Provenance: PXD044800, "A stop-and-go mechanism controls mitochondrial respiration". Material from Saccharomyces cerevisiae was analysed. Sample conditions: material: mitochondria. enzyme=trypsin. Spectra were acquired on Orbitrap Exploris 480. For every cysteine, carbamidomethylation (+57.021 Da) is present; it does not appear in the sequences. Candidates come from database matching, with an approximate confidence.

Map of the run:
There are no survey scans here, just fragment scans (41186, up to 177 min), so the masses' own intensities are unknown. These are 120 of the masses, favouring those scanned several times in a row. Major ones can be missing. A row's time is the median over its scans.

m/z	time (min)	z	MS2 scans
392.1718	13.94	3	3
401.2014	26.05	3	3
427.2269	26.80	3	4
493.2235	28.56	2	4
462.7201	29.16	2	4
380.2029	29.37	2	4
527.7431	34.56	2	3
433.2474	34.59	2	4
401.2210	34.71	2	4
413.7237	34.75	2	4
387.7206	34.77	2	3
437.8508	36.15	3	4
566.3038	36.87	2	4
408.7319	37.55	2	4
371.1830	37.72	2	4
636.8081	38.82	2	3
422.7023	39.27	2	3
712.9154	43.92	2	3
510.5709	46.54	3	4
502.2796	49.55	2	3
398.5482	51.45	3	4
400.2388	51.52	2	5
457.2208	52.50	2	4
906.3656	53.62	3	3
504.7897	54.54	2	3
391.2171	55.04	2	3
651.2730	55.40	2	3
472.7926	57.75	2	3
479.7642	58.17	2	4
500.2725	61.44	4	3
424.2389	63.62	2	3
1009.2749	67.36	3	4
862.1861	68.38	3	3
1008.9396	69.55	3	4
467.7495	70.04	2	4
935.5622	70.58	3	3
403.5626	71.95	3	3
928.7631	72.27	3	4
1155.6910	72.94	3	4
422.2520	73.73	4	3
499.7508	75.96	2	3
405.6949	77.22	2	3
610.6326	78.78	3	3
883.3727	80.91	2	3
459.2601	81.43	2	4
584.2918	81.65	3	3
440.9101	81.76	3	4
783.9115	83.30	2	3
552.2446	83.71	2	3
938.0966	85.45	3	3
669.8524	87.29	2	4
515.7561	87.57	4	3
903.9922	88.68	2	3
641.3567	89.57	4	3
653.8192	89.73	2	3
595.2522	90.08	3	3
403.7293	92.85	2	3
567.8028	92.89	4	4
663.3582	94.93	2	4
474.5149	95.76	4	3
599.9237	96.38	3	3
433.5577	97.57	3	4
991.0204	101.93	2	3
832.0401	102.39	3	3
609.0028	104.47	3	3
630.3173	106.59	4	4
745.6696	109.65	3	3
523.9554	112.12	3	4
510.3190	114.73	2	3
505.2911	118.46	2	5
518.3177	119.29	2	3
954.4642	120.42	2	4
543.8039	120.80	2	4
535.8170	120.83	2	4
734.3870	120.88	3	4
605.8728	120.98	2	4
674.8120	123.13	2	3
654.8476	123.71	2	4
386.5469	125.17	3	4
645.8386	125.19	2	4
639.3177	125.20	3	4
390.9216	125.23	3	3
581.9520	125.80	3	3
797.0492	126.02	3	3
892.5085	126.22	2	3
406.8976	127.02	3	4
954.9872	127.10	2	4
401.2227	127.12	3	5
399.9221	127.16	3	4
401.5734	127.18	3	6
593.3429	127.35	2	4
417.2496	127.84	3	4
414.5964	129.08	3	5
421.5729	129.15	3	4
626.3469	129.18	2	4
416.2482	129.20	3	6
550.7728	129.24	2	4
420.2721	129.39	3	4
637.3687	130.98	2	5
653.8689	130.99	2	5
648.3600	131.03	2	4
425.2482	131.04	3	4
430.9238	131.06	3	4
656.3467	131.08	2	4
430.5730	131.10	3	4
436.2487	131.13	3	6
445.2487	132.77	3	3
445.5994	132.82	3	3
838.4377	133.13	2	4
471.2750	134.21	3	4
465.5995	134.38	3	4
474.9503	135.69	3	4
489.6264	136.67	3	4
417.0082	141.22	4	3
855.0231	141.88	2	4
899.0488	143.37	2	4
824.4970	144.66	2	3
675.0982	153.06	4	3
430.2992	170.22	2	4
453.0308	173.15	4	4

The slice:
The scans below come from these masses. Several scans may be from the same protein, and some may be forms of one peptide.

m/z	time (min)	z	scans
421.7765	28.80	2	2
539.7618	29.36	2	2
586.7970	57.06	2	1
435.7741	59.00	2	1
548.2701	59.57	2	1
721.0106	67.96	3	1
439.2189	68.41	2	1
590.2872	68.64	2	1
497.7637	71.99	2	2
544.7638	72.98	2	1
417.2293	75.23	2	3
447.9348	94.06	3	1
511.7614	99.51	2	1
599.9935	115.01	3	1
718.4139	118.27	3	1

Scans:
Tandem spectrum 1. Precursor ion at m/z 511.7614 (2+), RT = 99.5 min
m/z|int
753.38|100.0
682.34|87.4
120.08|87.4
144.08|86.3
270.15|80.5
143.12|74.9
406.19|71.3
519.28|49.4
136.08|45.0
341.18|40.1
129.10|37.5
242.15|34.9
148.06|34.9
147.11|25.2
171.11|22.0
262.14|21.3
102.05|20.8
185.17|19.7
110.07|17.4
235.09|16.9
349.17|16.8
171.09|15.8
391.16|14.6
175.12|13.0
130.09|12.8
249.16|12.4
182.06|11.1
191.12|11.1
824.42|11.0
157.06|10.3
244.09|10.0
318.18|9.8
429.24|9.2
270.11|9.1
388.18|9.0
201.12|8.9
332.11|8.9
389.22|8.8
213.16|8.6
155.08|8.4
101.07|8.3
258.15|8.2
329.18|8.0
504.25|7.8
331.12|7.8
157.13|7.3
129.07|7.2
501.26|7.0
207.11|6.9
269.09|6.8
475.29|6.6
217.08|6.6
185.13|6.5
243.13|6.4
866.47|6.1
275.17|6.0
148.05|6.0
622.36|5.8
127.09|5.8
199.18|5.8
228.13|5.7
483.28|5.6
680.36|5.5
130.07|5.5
Peaks accounted for: [(129.07, "a2"), (129.10, "y1-H2O"), (130.09, "y1-NH3"), (136.08, "Imm-Y"), (143.12, "internal-IG-CO"), (147.11, "y1"), (157.06, "b2"), (157.13, "internal-AL-CO"), (171.11, "internal-IG"), (185.13, "internal-AL"), (242.15, "a3"), (258.15, "internal-IGS"), (262.14, "y2"), (270.15, "b3"), (341.18, "b4"), (349.17, "y3"), (388.18, "y4-H2O"), (406.19, "y4"), (501.26, "y5-H2O"), (504.25, "b5"), (519.28, "y5"), (682.34, "y6"), (753.38, "y7"), (866.47, "y8")]
Plausible peptides:
1) [+27.9949]-GALAYIGSDK | 0.90
Source protein: External NADH-ubiquinone oxidoreductase 1, mitochondrial (NDE1, P40215)

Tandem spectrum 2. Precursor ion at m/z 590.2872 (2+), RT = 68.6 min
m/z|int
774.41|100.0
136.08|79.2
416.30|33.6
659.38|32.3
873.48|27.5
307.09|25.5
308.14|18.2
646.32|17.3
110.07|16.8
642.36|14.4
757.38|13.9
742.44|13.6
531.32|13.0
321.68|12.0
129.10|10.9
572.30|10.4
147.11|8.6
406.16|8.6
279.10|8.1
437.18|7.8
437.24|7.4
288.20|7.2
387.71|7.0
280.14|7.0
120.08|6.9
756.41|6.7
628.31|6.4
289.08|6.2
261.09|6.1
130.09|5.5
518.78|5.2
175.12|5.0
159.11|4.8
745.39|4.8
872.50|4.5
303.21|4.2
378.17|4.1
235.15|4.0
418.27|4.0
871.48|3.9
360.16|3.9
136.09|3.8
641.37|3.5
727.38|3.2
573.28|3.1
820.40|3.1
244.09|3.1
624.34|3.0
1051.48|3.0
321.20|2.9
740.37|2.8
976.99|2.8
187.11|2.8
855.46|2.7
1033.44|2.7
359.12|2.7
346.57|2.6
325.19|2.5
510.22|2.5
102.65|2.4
Peaks accounted for: [(129.10, "y1-H2O"), (130.09, "y1-NH3"), (136.08, "Imm-Y"), (147.11, "y1"), (244.09, "internal-DQ"), (279.10, "a2"), (289.08, "b2-H2O"), (303.21, "y2"), (307.09, "b2"), (321.68, "y5-NH3^2+"), (359.12, "internal-DQD"), (378.17, "a3"), (387.71, "y6^2+"), (406.16, "b3"), (416.30, "y3"), (437.24, "y7^2+"), (518.78, "y8^2+"), (531.32, "y4"), (641.37, "y5-H2O"), (642.36, "y5-NH3"), (659.38, "y5"), (756.41, "y6-H2O"), (757.38, "y6-NH3"), (774.41, "y6"), (873.48, "y7")]
Plausible peptides:
1) [+27.9949]-DYVDQDLRK | 0.85
2) none of these | 0.15
Source protein: External NADH-ubiquinone oxidoreductase 1, mitochondrial (NDE1, P40215)

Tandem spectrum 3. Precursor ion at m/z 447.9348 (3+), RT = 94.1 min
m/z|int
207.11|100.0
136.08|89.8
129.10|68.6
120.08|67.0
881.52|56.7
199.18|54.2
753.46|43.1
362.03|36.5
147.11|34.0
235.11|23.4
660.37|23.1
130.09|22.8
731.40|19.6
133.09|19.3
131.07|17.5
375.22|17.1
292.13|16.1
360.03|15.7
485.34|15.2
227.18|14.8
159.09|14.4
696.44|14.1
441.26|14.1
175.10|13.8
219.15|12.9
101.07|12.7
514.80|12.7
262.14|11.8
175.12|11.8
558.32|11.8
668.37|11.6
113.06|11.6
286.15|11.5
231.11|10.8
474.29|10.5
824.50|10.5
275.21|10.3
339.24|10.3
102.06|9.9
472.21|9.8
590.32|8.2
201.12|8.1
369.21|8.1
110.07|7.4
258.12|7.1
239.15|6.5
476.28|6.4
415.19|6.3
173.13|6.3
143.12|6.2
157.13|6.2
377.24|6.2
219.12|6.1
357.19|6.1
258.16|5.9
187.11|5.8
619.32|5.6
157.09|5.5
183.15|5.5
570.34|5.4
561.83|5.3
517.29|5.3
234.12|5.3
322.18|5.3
Peaks accounted for: [(120.08, "Imm-F"), (129.10, "y1-H2O"), (130.09, "y1-NH3"), (147.11, "y1"), (199.18, "a2"), (227.18, "b2"), (275.21, "y2"), (292.13, "internal-SFG"), (339.24, "internal-PLK"), (377.24, "y7^2+"), (441.26, "y9^2+"), (485.34, "y4"), (514.80, "y10^2+"), (558.32, "y11^2+"), (696.44, "y6"), (753.46, "y7"), (824.50, "y8"), (881.52, "y9")]
Plausible peptides:
1) LLSFGAGPNPLKK | 0.99
Source protein: MIOREX complex component 2 (COQ11, Q05892)

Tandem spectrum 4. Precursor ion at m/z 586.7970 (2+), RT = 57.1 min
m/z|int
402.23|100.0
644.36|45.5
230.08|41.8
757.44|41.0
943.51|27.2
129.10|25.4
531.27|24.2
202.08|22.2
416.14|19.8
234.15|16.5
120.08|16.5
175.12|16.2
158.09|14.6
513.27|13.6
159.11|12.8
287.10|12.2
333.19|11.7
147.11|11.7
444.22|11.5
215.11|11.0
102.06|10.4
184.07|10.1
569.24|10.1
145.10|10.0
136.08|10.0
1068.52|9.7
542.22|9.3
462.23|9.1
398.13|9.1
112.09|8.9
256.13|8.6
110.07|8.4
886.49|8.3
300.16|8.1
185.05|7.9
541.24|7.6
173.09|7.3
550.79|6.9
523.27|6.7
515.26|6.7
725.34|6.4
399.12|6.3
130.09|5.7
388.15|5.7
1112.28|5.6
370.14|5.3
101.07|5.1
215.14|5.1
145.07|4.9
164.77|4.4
Peaks accounted for: [(102.06, "Imm-E"), (129.10, "y1-H2O"), (130.09, "y1-NH3"), (147.11, "y1"), (202.08, "a2"), (230.08, "b2"), (234.15, "y2"), (256.13, "internal-PAS"), (287.10, "b3"), (300.16, "internal-GEI"), (388.15, "a4"), (398.13, "b4-H2O"), (399.12, "b4-NH3"), (402.23, "y4"), (416.14, "b4"), (513.27, "y5-H2O"), (531.27, "y5"), (644.36, "y6"), (757.44, "y7"), (886.49, "y8"), (943.51, "y9")]
Plausible peptides:
1) NDGEILEPASK | 0.90
Source protein: Probable electron transfer flavoprotein-ubiquinone oxidoreductase, mitochondrial (CIR2, Q08822)

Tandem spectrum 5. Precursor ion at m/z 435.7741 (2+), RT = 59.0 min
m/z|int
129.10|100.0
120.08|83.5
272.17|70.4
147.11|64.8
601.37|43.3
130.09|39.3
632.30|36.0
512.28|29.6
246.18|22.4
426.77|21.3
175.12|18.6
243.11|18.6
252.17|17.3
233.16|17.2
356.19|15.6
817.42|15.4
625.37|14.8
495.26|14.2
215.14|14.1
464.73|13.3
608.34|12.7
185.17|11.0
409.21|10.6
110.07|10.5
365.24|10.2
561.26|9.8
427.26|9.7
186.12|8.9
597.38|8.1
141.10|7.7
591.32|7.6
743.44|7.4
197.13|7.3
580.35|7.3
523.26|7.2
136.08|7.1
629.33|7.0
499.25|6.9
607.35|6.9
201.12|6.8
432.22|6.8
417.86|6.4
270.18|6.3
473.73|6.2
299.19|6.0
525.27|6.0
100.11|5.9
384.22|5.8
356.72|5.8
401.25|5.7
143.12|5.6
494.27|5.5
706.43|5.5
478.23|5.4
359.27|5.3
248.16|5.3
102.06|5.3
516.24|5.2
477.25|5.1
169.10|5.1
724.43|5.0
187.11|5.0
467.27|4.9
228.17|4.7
Peaks accounted for: [(129.10, "y1-H2O"), (130.09, "y1-NH3"), (147.11, "y1"), (228.17, "y2-H2O"), (246.18, "y2"), (252.17, "b2-H2O"), (270.18, "b2"), (356.19, "internal-NQI"), (356.72, "y6-NH3^2+"), (359.27, "y3"), (365.24, "y6^2+"), (384.22, "b3"), (426.77, "precursor-H2O^2+"), (427.26, "precursor-NH3^2+"), (494.27, "b4-H2O"), (495.26, "b4-NH3"), (512.28, "b4"), (597.38, "a5"), (601.37, "y5"), (607.35, "b5-H2O"), (608.34, "b5-NH3"), (625.37, "b5"), (706.43, "b6-H2O"), (724.43, "b6")]
Plausible peptides:
1) [+27.9949]-LKNQIVK | 0.85
2) none of these | 0.15
Source protein: External NADH-ubiquinone oxidoreductase 1, mitochondrial (NDE1, P40215)

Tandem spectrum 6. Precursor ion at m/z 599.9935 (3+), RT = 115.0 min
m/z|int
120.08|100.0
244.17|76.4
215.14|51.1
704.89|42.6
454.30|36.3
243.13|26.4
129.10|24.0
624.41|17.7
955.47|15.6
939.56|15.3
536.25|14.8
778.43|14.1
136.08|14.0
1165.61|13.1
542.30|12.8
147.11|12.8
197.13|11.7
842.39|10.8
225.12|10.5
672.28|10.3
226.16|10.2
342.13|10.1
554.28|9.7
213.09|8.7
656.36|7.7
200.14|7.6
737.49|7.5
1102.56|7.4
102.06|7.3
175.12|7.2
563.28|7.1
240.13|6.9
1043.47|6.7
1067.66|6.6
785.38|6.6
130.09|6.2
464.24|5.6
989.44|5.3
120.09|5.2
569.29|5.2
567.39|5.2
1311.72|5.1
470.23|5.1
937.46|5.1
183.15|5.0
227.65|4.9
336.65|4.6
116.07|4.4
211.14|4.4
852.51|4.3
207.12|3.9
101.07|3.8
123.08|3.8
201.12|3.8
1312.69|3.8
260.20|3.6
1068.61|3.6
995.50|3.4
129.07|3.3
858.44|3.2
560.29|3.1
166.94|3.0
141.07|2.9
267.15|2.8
Peaks accounted for: [(102.06, "a1"), (120.08, "Imm-F"), (129.10, "y1-H2O"), (130.09, "y1-NH3"), (147.11, "y1"), (183.15, "internal-IP-CO"), (211.14, "internal-IP"), (213.09, "internal-PD"), (215.14, "a2"), (225.12, "b2-H2O"), (226.16, "y2-H2O"), (227.65, "y4^2+"), (243.13, "b2"), (244.17, "y2"), (342.13, "internal-PDE"), (454.30, "y4"), (470.23, "internal-PDEK"), (567.39, "y5"), (624.41, "y6"), (656.36, "y12^2+"), (672.28, "internal-PDEKSD"), (704.89, "y13^2+"), (737.49, "y7"), (778.43, "y14^2+"), (842.39, "b7-NH3"), (852.51, "y8"), (1043.47, "b9-H2O"), (1311.72, "y12")]
Plausible peptides:
1) ELFPDEKSDIGIPLPK | 0.99
Source protein: Probable electron transfer flavoprotein-ubiquinone oxidoreductase, mitochondrial (CIR2, Q08822)

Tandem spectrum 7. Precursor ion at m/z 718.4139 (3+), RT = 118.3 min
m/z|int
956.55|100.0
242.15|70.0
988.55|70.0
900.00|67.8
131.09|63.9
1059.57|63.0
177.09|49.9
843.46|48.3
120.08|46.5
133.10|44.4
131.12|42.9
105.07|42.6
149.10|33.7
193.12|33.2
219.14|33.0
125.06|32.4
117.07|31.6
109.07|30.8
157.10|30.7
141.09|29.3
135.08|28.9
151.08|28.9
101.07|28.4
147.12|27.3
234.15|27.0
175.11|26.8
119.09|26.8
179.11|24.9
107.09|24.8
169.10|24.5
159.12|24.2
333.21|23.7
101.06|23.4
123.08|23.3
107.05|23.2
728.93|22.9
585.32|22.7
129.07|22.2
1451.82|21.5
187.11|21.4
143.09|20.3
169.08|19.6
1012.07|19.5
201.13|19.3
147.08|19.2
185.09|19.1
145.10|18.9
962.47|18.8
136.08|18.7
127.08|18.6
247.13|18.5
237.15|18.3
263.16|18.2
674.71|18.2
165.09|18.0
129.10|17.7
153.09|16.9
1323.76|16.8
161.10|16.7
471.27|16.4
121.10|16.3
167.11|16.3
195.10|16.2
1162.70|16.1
Peaks accounted for: [(101.07, "Imm-Q"), (129.10, "y1-H2O"), (147.12, "y1"), (234.15, "y2"), (242.15, "b2"), (333.21, "y3"), (728.93, "y13^2+"), (843.46, "y15^2+"), (900.00, "y16^2+"), (956.55, "y17^2+"), (1012.07, "y18-NH3^2+")]
Plausible peptides:
1) LQLLNDLIRPTVSTQQVSK | 0.90
Source protein: MIOREX complex component 2 (COQ11, Q05892)

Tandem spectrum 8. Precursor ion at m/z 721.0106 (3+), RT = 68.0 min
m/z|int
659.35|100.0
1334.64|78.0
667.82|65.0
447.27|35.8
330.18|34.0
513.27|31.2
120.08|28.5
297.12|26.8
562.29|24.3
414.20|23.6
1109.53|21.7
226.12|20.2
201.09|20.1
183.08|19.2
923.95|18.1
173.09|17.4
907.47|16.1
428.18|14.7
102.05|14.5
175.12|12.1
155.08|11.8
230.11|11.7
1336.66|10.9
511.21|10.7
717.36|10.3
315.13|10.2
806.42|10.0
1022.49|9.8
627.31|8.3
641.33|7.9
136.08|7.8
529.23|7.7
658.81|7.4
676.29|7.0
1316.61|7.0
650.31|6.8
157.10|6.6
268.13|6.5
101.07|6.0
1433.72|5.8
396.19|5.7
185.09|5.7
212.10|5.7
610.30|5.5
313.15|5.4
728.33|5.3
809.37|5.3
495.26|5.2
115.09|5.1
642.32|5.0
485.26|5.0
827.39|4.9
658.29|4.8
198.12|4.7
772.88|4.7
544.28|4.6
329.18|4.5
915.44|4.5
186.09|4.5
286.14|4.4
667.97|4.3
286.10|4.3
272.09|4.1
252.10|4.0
Peaks accounted for: [(101.07, "Imm-Q"), (102.05, "a1"), (120.08, "Imm-F"), (157.10, "internal-PS-CO"), (173.09, "a2"), (175.12, "y1"), (183.08, "b2-H2O"), (185.09, "internal-PS"), (186.09, "internal-AN"), (198.12, "internal-PQ-CO"), (201.09, "b2"), (212.10, "internal-NP"), (226.12, "internal-PQ"), (230.11, "internal-TQ"), (268.13, "internal-PST-H2O"), (286.14, "internal-PST"), (297.12, "b3-H2O"), (315.13, "b3"), (329.18, "internal-TQV"), (330.18, "y6^2+"), (414.20, "internal-PSTQ"), (428.18, "internal-PQSD"), (447.27, "y4"), (513.27, "internal-PSTQV"), (529.23, "internal-PQSDT"), (544.28, "y5-H2O"), (562.29, "y5"), (610.30, "y11-H2O^2+"), (641.33, "y6-H2O"), (642.32, "y6-NH3"), (658.81, "y12-H2O^2+"), (659.35, "y6"), (667.82, "y12^2+"), (676.29, "internal-PQSDTF"), (717.36, "y13^2+"), (728.33, "b7"), (772.88, "y14-NH3^2+"), (806.42, "y7"), (809.37, "b8-H2O"), (827.39, "b8"), (907.47, "y8"), (915.44, "y17-NH3^2+"), (923.95, "y17^2+"), (1022.49, "y9"), (1109.53, "y10"), (1316.61, "y12-H2O"), (1334.64, "y12"), (1433.72, "y13")]
Plausible peptides:
1) EANPSTQVPQSDTFPN[+0.9840]GSKR | 0.98
Source protein: External NADH-ubiquinone oxidoreductase 1, mitochondrial (NDE1, P40215)

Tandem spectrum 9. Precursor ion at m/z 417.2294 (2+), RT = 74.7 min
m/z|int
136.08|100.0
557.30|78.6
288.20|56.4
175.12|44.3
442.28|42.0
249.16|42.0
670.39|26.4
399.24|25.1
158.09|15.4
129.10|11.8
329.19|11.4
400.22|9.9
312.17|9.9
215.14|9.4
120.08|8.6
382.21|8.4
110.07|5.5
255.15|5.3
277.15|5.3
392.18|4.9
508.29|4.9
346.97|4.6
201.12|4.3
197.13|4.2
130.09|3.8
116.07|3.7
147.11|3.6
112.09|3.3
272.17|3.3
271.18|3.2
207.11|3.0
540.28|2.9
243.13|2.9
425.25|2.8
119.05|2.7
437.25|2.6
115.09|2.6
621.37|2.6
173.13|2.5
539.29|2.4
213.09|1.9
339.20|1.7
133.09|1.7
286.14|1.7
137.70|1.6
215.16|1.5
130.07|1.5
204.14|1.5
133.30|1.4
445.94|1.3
Peaks accounted for: [(112.09, "Imm-R-NH3"), (136.08, "Imm-Y"), (158.09, "y1-NH3"), (175.12, "y1"), (249.16, "a2"), (255.15, "y2-NH3"), (272.17, "y2"), (277.15, "b2"), (286.14, "internal-DIG"), (312.17, "y3-NH3"), (329.19, "y3"), (392.18, "b3"), (425.25, "y4-NH3"), (442.28, "y4"), (539.29, "y5-H2O"), (540.28, "y5-NH3"), (557.30, "y5"), (670.39, "y6")]
Plausible peptides:
1) YLDIGPR | 0.99
Source protein: MIOREX complex component 10 (MRX10, Q05648)

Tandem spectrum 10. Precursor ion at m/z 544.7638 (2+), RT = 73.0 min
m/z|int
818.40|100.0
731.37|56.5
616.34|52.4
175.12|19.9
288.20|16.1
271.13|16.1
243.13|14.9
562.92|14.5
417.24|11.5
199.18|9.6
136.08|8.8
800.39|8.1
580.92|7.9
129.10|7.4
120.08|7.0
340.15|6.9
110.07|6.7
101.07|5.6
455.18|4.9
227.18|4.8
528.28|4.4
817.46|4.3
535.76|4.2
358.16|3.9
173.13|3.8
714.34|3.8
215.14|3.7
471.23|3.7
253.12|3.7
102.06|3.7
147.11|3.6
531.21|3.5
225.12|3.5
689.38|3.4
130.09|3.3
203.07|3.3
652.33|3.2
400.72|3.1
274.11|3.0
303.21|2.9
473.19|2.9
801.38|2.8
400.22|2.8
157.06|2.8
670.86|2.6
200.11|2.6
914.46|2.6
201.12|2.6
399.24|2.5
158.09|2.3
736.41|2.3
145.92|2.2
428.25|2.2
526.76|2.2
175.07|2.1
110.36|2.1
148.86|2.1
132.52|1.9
Peaks accounted for: [(101.07, "Imm-Q"), (102.06, "Imm-E"), (158.09, "y1-NH3"), (173.13, "internal-IS-CO"), (175.07, "internal-SD-CO"), (175.12, "y1"), (201.12, "internal-IS"), (203.07, "internal-SD"), (243.13, "a2"), (253.12, "b2-H2O"), (271.13, "b2"), (274.11, "internal-SDA"), (288.20, "y2"), (340.15, "b3-H2O"), (358.16, "b3"), (399.24, "y3-H2O"), (400.22, "y3-NH3"), (417.24, "y3"), (455.18, "b4-H2O"), (473.19, "b4"), (528.28, "y4-NH3"), (535.76, "precursor-H2O^2+"), (616.34, "y5"), (714.34, "y6-NH3"), (731.37, "y6"), (800.39, "y7-H2O"), (801.38, "y7-NH3"), (818.40, "y7"), (914.46, "y8-NH3")]
Plausible peptides:
1) [+27.9949]-EISDAQEIR | 0.85
2) none of these | 0.15
Source protein: External NADH-ubiquinone oxidoreductase 1, mitochondrial (NDE1, P40215)

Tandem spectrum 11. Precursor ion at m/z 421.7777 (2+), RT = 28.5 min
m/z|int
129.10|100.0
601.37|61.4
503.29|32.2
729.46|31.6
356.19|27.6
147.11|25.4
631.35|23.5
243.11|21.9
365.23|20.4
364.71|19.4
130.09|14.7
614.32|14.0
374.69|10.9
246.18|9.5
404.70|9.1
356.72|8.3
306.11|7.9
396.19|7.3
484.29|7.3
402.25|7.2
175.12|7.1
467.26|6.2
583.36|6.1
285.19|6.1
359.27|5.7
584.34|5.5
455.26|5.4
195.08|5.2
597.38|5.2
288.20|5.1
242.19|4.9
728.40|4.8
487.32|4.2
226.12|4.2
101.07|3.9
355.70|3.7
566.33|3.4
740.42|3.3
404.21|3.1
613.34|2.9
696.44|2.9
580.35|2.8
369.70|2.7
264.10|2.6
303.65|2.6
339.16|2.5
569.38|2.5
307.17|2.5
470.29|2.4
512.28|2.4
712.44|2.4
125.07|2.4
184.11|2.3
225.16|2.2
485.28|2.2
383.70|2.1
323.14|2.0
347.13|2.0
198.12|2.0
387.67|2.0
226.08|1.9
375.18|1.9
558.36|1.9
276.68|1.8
Compared with scan 5, this peptide measures about 27.99 Da lighter. Shared peaks include scan 5's y1, y2, y3, y5 and y6^2+. Shifted by that mass: that scan's b2 to 242.19, b4 to 484.29, b6 to 696.44.
Peaks accounted for: [(101.07, "Imm-Q"), (129.10, "y1-H2O"), (130.09, "y1-NH3"), (147.11, "y1"), (225.16, "b2-NH3"), (242.19, "b2"), (246.18, "y2"), (356.19, "internal-NQI"), (356.72, "y6-NH3^2+"), (359.27, "y3"), (365.23, "y6^2+"), (455.26, "internal-NQIV"), (467.26, "b4-NH3"), (470.29, "y4-NH3"), (484.29, "b4"), (487.32, "y4"), (580.35, "b5-NH3"), (584.34, "y5-NH3"), (601.37, "y5"), (696.44, "b6"), (712.44, "y6-NH3"), (729.46, "y6")]
Plausible peptides:
1) LKNQIVK | 0.99
Source protein: External NADH-ubiquinone oxidoreductase 1, mitochondrial (NDE1, P40215)
Probably mixed in: NPQTNLR/2 at m/z 421.73, with y1 175.12, y2 288.20, y3 402.25, y4 503.29, y5 631.35, y6 728.40

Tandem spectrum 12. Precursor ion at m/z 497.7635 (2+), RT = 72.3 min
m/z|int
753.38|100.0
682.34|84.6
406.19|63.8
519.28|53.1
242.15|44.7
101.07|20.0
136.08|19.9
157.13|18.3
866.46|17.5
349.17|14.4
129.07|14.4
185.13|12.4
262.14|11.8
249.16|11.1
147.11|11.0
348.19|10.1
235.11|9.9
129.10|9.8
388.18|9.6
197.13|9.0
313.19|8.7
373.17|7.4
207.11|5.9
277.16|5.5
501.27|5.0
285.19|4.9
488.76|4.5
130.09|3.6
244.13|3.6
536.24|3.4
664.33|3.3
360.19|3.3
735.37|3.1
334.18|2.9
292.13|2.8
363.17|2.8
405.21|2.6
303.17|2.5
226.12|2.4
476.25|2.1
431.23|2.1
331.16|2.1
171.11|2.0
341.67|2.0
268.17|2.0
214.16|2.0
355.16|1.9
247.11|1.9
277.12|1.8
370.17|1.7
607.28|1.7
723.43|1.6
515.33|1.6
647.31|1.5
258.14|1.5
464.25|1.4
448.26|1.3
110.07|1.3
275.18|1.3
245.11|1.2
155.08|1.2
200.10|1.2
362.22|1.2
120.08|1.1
Against scan 1, this peptide measures about 28.00 Da lighter. The peaks in common include scan 1's y1, y2, y3, y4, y5, y6, y7 and y8. Shifted by that mass: that scan's b2 to 129.07, b3 to 242.15, b4 to 313.19, b5 to 476.25.
Peaks accounted for: [(101.07, "a2"), (129.07, "b2"), (129.10, "y1-H2O"), (130.09, "y1-NH3"), (136.08, "Imm-Y"), (147.11, "y1"), (157.13, "internal-AL-CO"), (171.11, "internal-IG"), (185.13, "internal-AL"), (207.11, "internal-AY-CO"), (214.16, "a3"), (235.11, "internal-AY"), (242.15, "b3"), (244.13, "y2-H2O"), (245.11, "y2-NH3"), (249.16, "internal-YI-CO"), (258.14, "internal-IGS"), (262.14, "y2"), (277.16, "internal-YI"), (285.19, "a4"), (313.19, "b4"), (331.16, "y3-H2O"), (334.18, "internal-YIG"), (341.67, "y6^2+"), (348.19, "internal-LAY"), (349.17, "y3"), (373.17, "internal-IGSD"), (388.18, "y4-H2O"), (405.21, "internal-AYIG"), (406.19, "y4"), (476.25, "b5"), (488.76, "precursor-H2O^2+"), (501.27, "y5-H2O"), (519.28, "y5"), (664.33, "y6-H2O"), (682.34, "y6"), (735.37, "y7-H2O"), (753.38, "y7"), (866.46, "y8")]
Plausible peptides:
1) GALAYIGSDK | 0.99
Source protein: External NADH-ubiquinone oxidoreductase 1, mitochondrial (NDE1, P40215)

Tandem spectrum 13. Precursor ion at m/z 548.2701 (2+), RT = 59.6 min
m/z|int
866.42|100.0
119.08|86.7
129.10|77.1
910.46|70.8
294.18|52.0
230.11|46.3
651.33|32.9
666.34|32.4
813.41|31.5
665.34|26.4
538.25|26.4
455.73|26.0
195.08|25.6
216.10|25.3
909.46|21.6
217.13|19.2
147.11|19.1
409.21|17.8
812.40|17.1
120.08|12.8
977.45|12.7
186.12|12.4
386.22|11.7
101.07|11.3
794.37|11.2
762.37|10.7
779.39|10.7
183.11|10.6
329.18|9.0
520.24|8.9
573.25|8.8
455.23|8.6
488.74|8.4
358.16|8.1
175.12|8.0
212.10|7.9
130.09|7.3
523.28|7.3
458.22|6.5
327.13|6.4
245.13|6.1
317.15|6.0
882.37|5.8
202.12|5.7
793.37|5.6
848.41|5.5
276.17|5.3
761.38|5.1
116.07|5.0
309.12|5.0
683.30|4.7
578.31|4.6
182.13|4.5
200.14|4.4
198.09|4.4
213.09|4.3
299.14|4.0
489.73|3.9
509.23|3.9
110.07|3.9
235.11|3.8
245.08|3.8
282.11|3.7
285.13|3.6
Peaks accounted for: [(101.07, "Imm-Q"), (120.08, "Imm-F"), (129.10, "y1-H2O"), (130.09, "y1-NH3"), (147.11, "y1"), (202.12, "a2"), (212.10, "b2-H2O"), (213.09, "b2-NH3"), (230.11, "b2"), (276.17, "y2-H2O"), (294.18, "y2"), (299.14, "b3-H2O"), (317.15, "b3"), (329.18, "internal-SQI"), (358.16, "internal-IED"), (409.21, "y3"), (488.74, "y8-H2O^2+"), (520.24, "y4-H2O"), (538.25, "y4"), (651.33, "y5"), (761.38, "y6-H2O"), (762.37, "y6-NH3"), (779.39, "y6"), (848.41, "y7-H2O"), (866.42, "y7"), (977.45, "y8-NH3")]
Plausible peptides:
1) TQSQIEDFK | 0.99
Source protein: External NADH-ubiquinone oxidoreductase 1, mitochondrial (NDE1, P40215)
Probably mixed in: GKPFSFQQR/2 at m/z 547.79, with y1 175.12, b2 186.12, y4 578.31, y5 665.34, y6 812.40, y7 909.46

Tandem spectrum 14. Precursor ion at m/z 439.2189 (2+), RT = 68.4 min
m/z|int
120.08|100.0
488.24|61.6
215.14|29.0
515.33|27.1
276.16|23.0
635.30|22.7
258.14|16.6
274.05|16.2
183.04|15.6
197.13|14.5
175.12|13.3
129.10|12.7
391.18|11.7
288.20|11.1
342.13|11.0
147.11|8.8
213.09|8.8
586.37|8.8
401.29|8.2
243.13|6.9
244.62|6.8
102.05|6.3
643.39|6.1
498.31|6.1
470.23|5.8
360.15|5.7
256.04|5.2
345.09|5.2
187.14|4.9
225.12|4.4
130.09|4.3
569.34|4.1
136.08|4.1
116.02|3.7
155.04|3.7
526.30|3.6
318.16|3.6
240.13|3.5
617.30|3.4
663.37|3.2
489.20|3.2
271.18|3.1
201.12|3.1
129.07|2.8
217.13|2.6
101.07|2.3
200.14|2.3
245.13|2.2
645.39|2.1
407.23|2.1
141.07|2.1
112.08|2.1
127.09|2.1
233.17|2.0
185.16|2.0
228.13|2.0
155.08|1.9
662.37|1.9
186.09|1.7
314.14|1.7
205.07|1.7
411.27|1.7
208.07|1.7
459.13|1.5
Against scan 6, the neutral mass is about 920.54 Da lighter. The peaks in common include scan 6's b2 and y1. Shifted by that mass, divided by the ion's charge: that scan's y12 to 391.18 (y3 here), y13^2+ to 244.62 (y4^2+ here), y14^2+ to 318.16 (y5^2+ here).
Peaks accounted for: [(102.05, "a1"), (120.08, "Imm-F"), (129.10, "y1-H2O"), (130.09, "y1-NH3"), (147.11, "y1"), (213.09, "internal-PD"), (215.14, "a2"), (217.13, "internal-FP-CO"), (225.12, "b2-H2O"), (243.13, "b2"), (244.62, "y4^2+"), (245.13, "internal-FP"), (258.14, "y2-H2O"), (276.16, "y2"), (318.16, "y5^2+"), (342.13, "internal-PDE"), (360.15, "internal-FPD"), (391.18, "y3"), (470.23, "y4-H2O"), (488.24, "y4"), (489.20, "internal-FPDE"), (617.30, "y5-H2O"), (635.30, "y5")]
Plausible peptides:
1) ELFPDEK | 0.98
Source protein: Probable electron transfer flavoprotein-ubiquinone oxidoreductase, mitochondrial (CIR2, Q08822)

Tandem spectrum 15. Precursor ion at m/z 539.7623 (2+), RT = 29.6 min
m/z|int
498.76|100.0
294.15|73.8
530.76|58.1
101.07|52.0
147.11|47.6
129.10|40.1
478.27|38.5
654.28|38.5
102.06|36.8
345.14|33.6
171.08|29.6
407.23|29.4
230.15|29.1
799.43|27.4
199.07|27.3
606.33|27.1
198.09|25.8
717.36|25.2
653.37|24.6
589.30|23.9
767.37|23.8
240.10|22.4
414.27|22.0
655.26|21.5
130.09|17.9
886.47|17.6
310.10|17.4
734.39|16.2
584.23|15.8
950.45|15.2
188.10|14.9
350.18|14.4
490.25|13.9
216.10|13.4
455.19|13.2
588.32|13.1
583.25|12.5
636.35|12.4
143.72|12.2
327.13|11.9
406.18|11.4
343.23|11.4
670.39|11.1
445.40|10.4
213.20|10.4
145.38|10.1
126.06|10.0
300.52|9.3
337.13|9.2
Peaks accounted for: [(101.07, "a1"), (102.06, "Imm-E"), (129.10, "y1-H2O"), (130.09, "y1-NH3"), (147.11, "y1"), (188.10, "a2"), (198.09, "b2-H2O"), (199.07, "b2-NH3"), (216.10, "b2"), (230.15, "y2-CH4SO"), (294.15, "y2"), (327.13, "b3-H2O"), (343.23, "y3-CH4SO"), (345.14, "b3"), (407.23, "y3"), (414.27, "y4-CH4SO"), (455.19, "b4-H2O"), (478.27, "y4"), (530.76, "precursor-H2O^2+"), (583.25, "b5-H2O"), (584.23, "b5-NH3"), (589.30, "y5-NH3"), (606.33, "y5"), (654.28, "b6-H2O"), (655.26, "b6-NH3"), (670.39, "y6-CH4SO"), (717.36, "y6-NH3"), (734.39, "y6"), (767.37, "b7-H2O"), (799.43, "y7-CH4SO"), (950.45, "y8")]
Plausible peptides:
1) QSEQQALM[+15.9949]K | 0.99
Source protein: Assembly factor CBP4 (CBP4, P37267)

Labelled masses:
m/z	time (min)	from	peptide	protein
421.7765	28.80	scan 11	LKNQIVK	NDE1
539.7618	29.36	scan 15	QSEQQALM[+15.9949]K	CBP4
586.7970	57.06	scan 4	NDGEILEPASK	CIR2
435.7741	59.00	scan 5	[+27.9949]-LKNQIVK	NDE1
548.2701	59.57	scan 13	TQSQIEDFK	NDE1
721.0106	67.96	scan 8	EANPSTQVPQSDTFPN[+0.9840]GSKR	NDE1
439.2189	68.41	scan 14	ELFPDEK	CIR2
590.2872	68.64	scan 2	[+27.9949]-DYVDQDLRK	NDE1
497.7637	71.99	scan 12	GALAYIGSDK	NDE1
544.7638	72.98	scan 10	[+27.9949]-EISDAQEIR	NDE1
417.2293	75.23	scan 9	YLDIGPR	MRX10
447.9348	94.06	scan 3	LLSFGAGPNPLKK	COQ11
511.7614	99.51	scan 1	[+27.9949]-GALAYIGSDK	NDE1
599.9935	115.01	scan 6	ELFPDEKSDIGIPLPK	CIR2
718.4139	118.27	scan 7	LQLLNDLIRPTVSTQQVSK	COQ11

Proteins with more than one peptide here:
- Scans 1, 2, 5, 8, 10, 11, 12 and 13: 6 peptides of External NADH-ubiquinone oxidoreductase 1, mitochondrial (NDE1, P40215). These scans cover residues 93-112, 243-251, 295-303, 475-490 and 495-504 of its 560 residues.
- Scans 3 and 7: 2 peptides of MIOREX complex component 2 (COQ11, Q05892). These scans cover residues 105-117 and 236-254 of its 277 residues.
- Scans 4, 6 and 14: 3 peptides of Probable electron transfer flavoprotein-ubiquinone oxidoreductase, mitochondrial (CIR2, Q08822). These scans cover residues 121-136 and 502-512 of its 631 residues.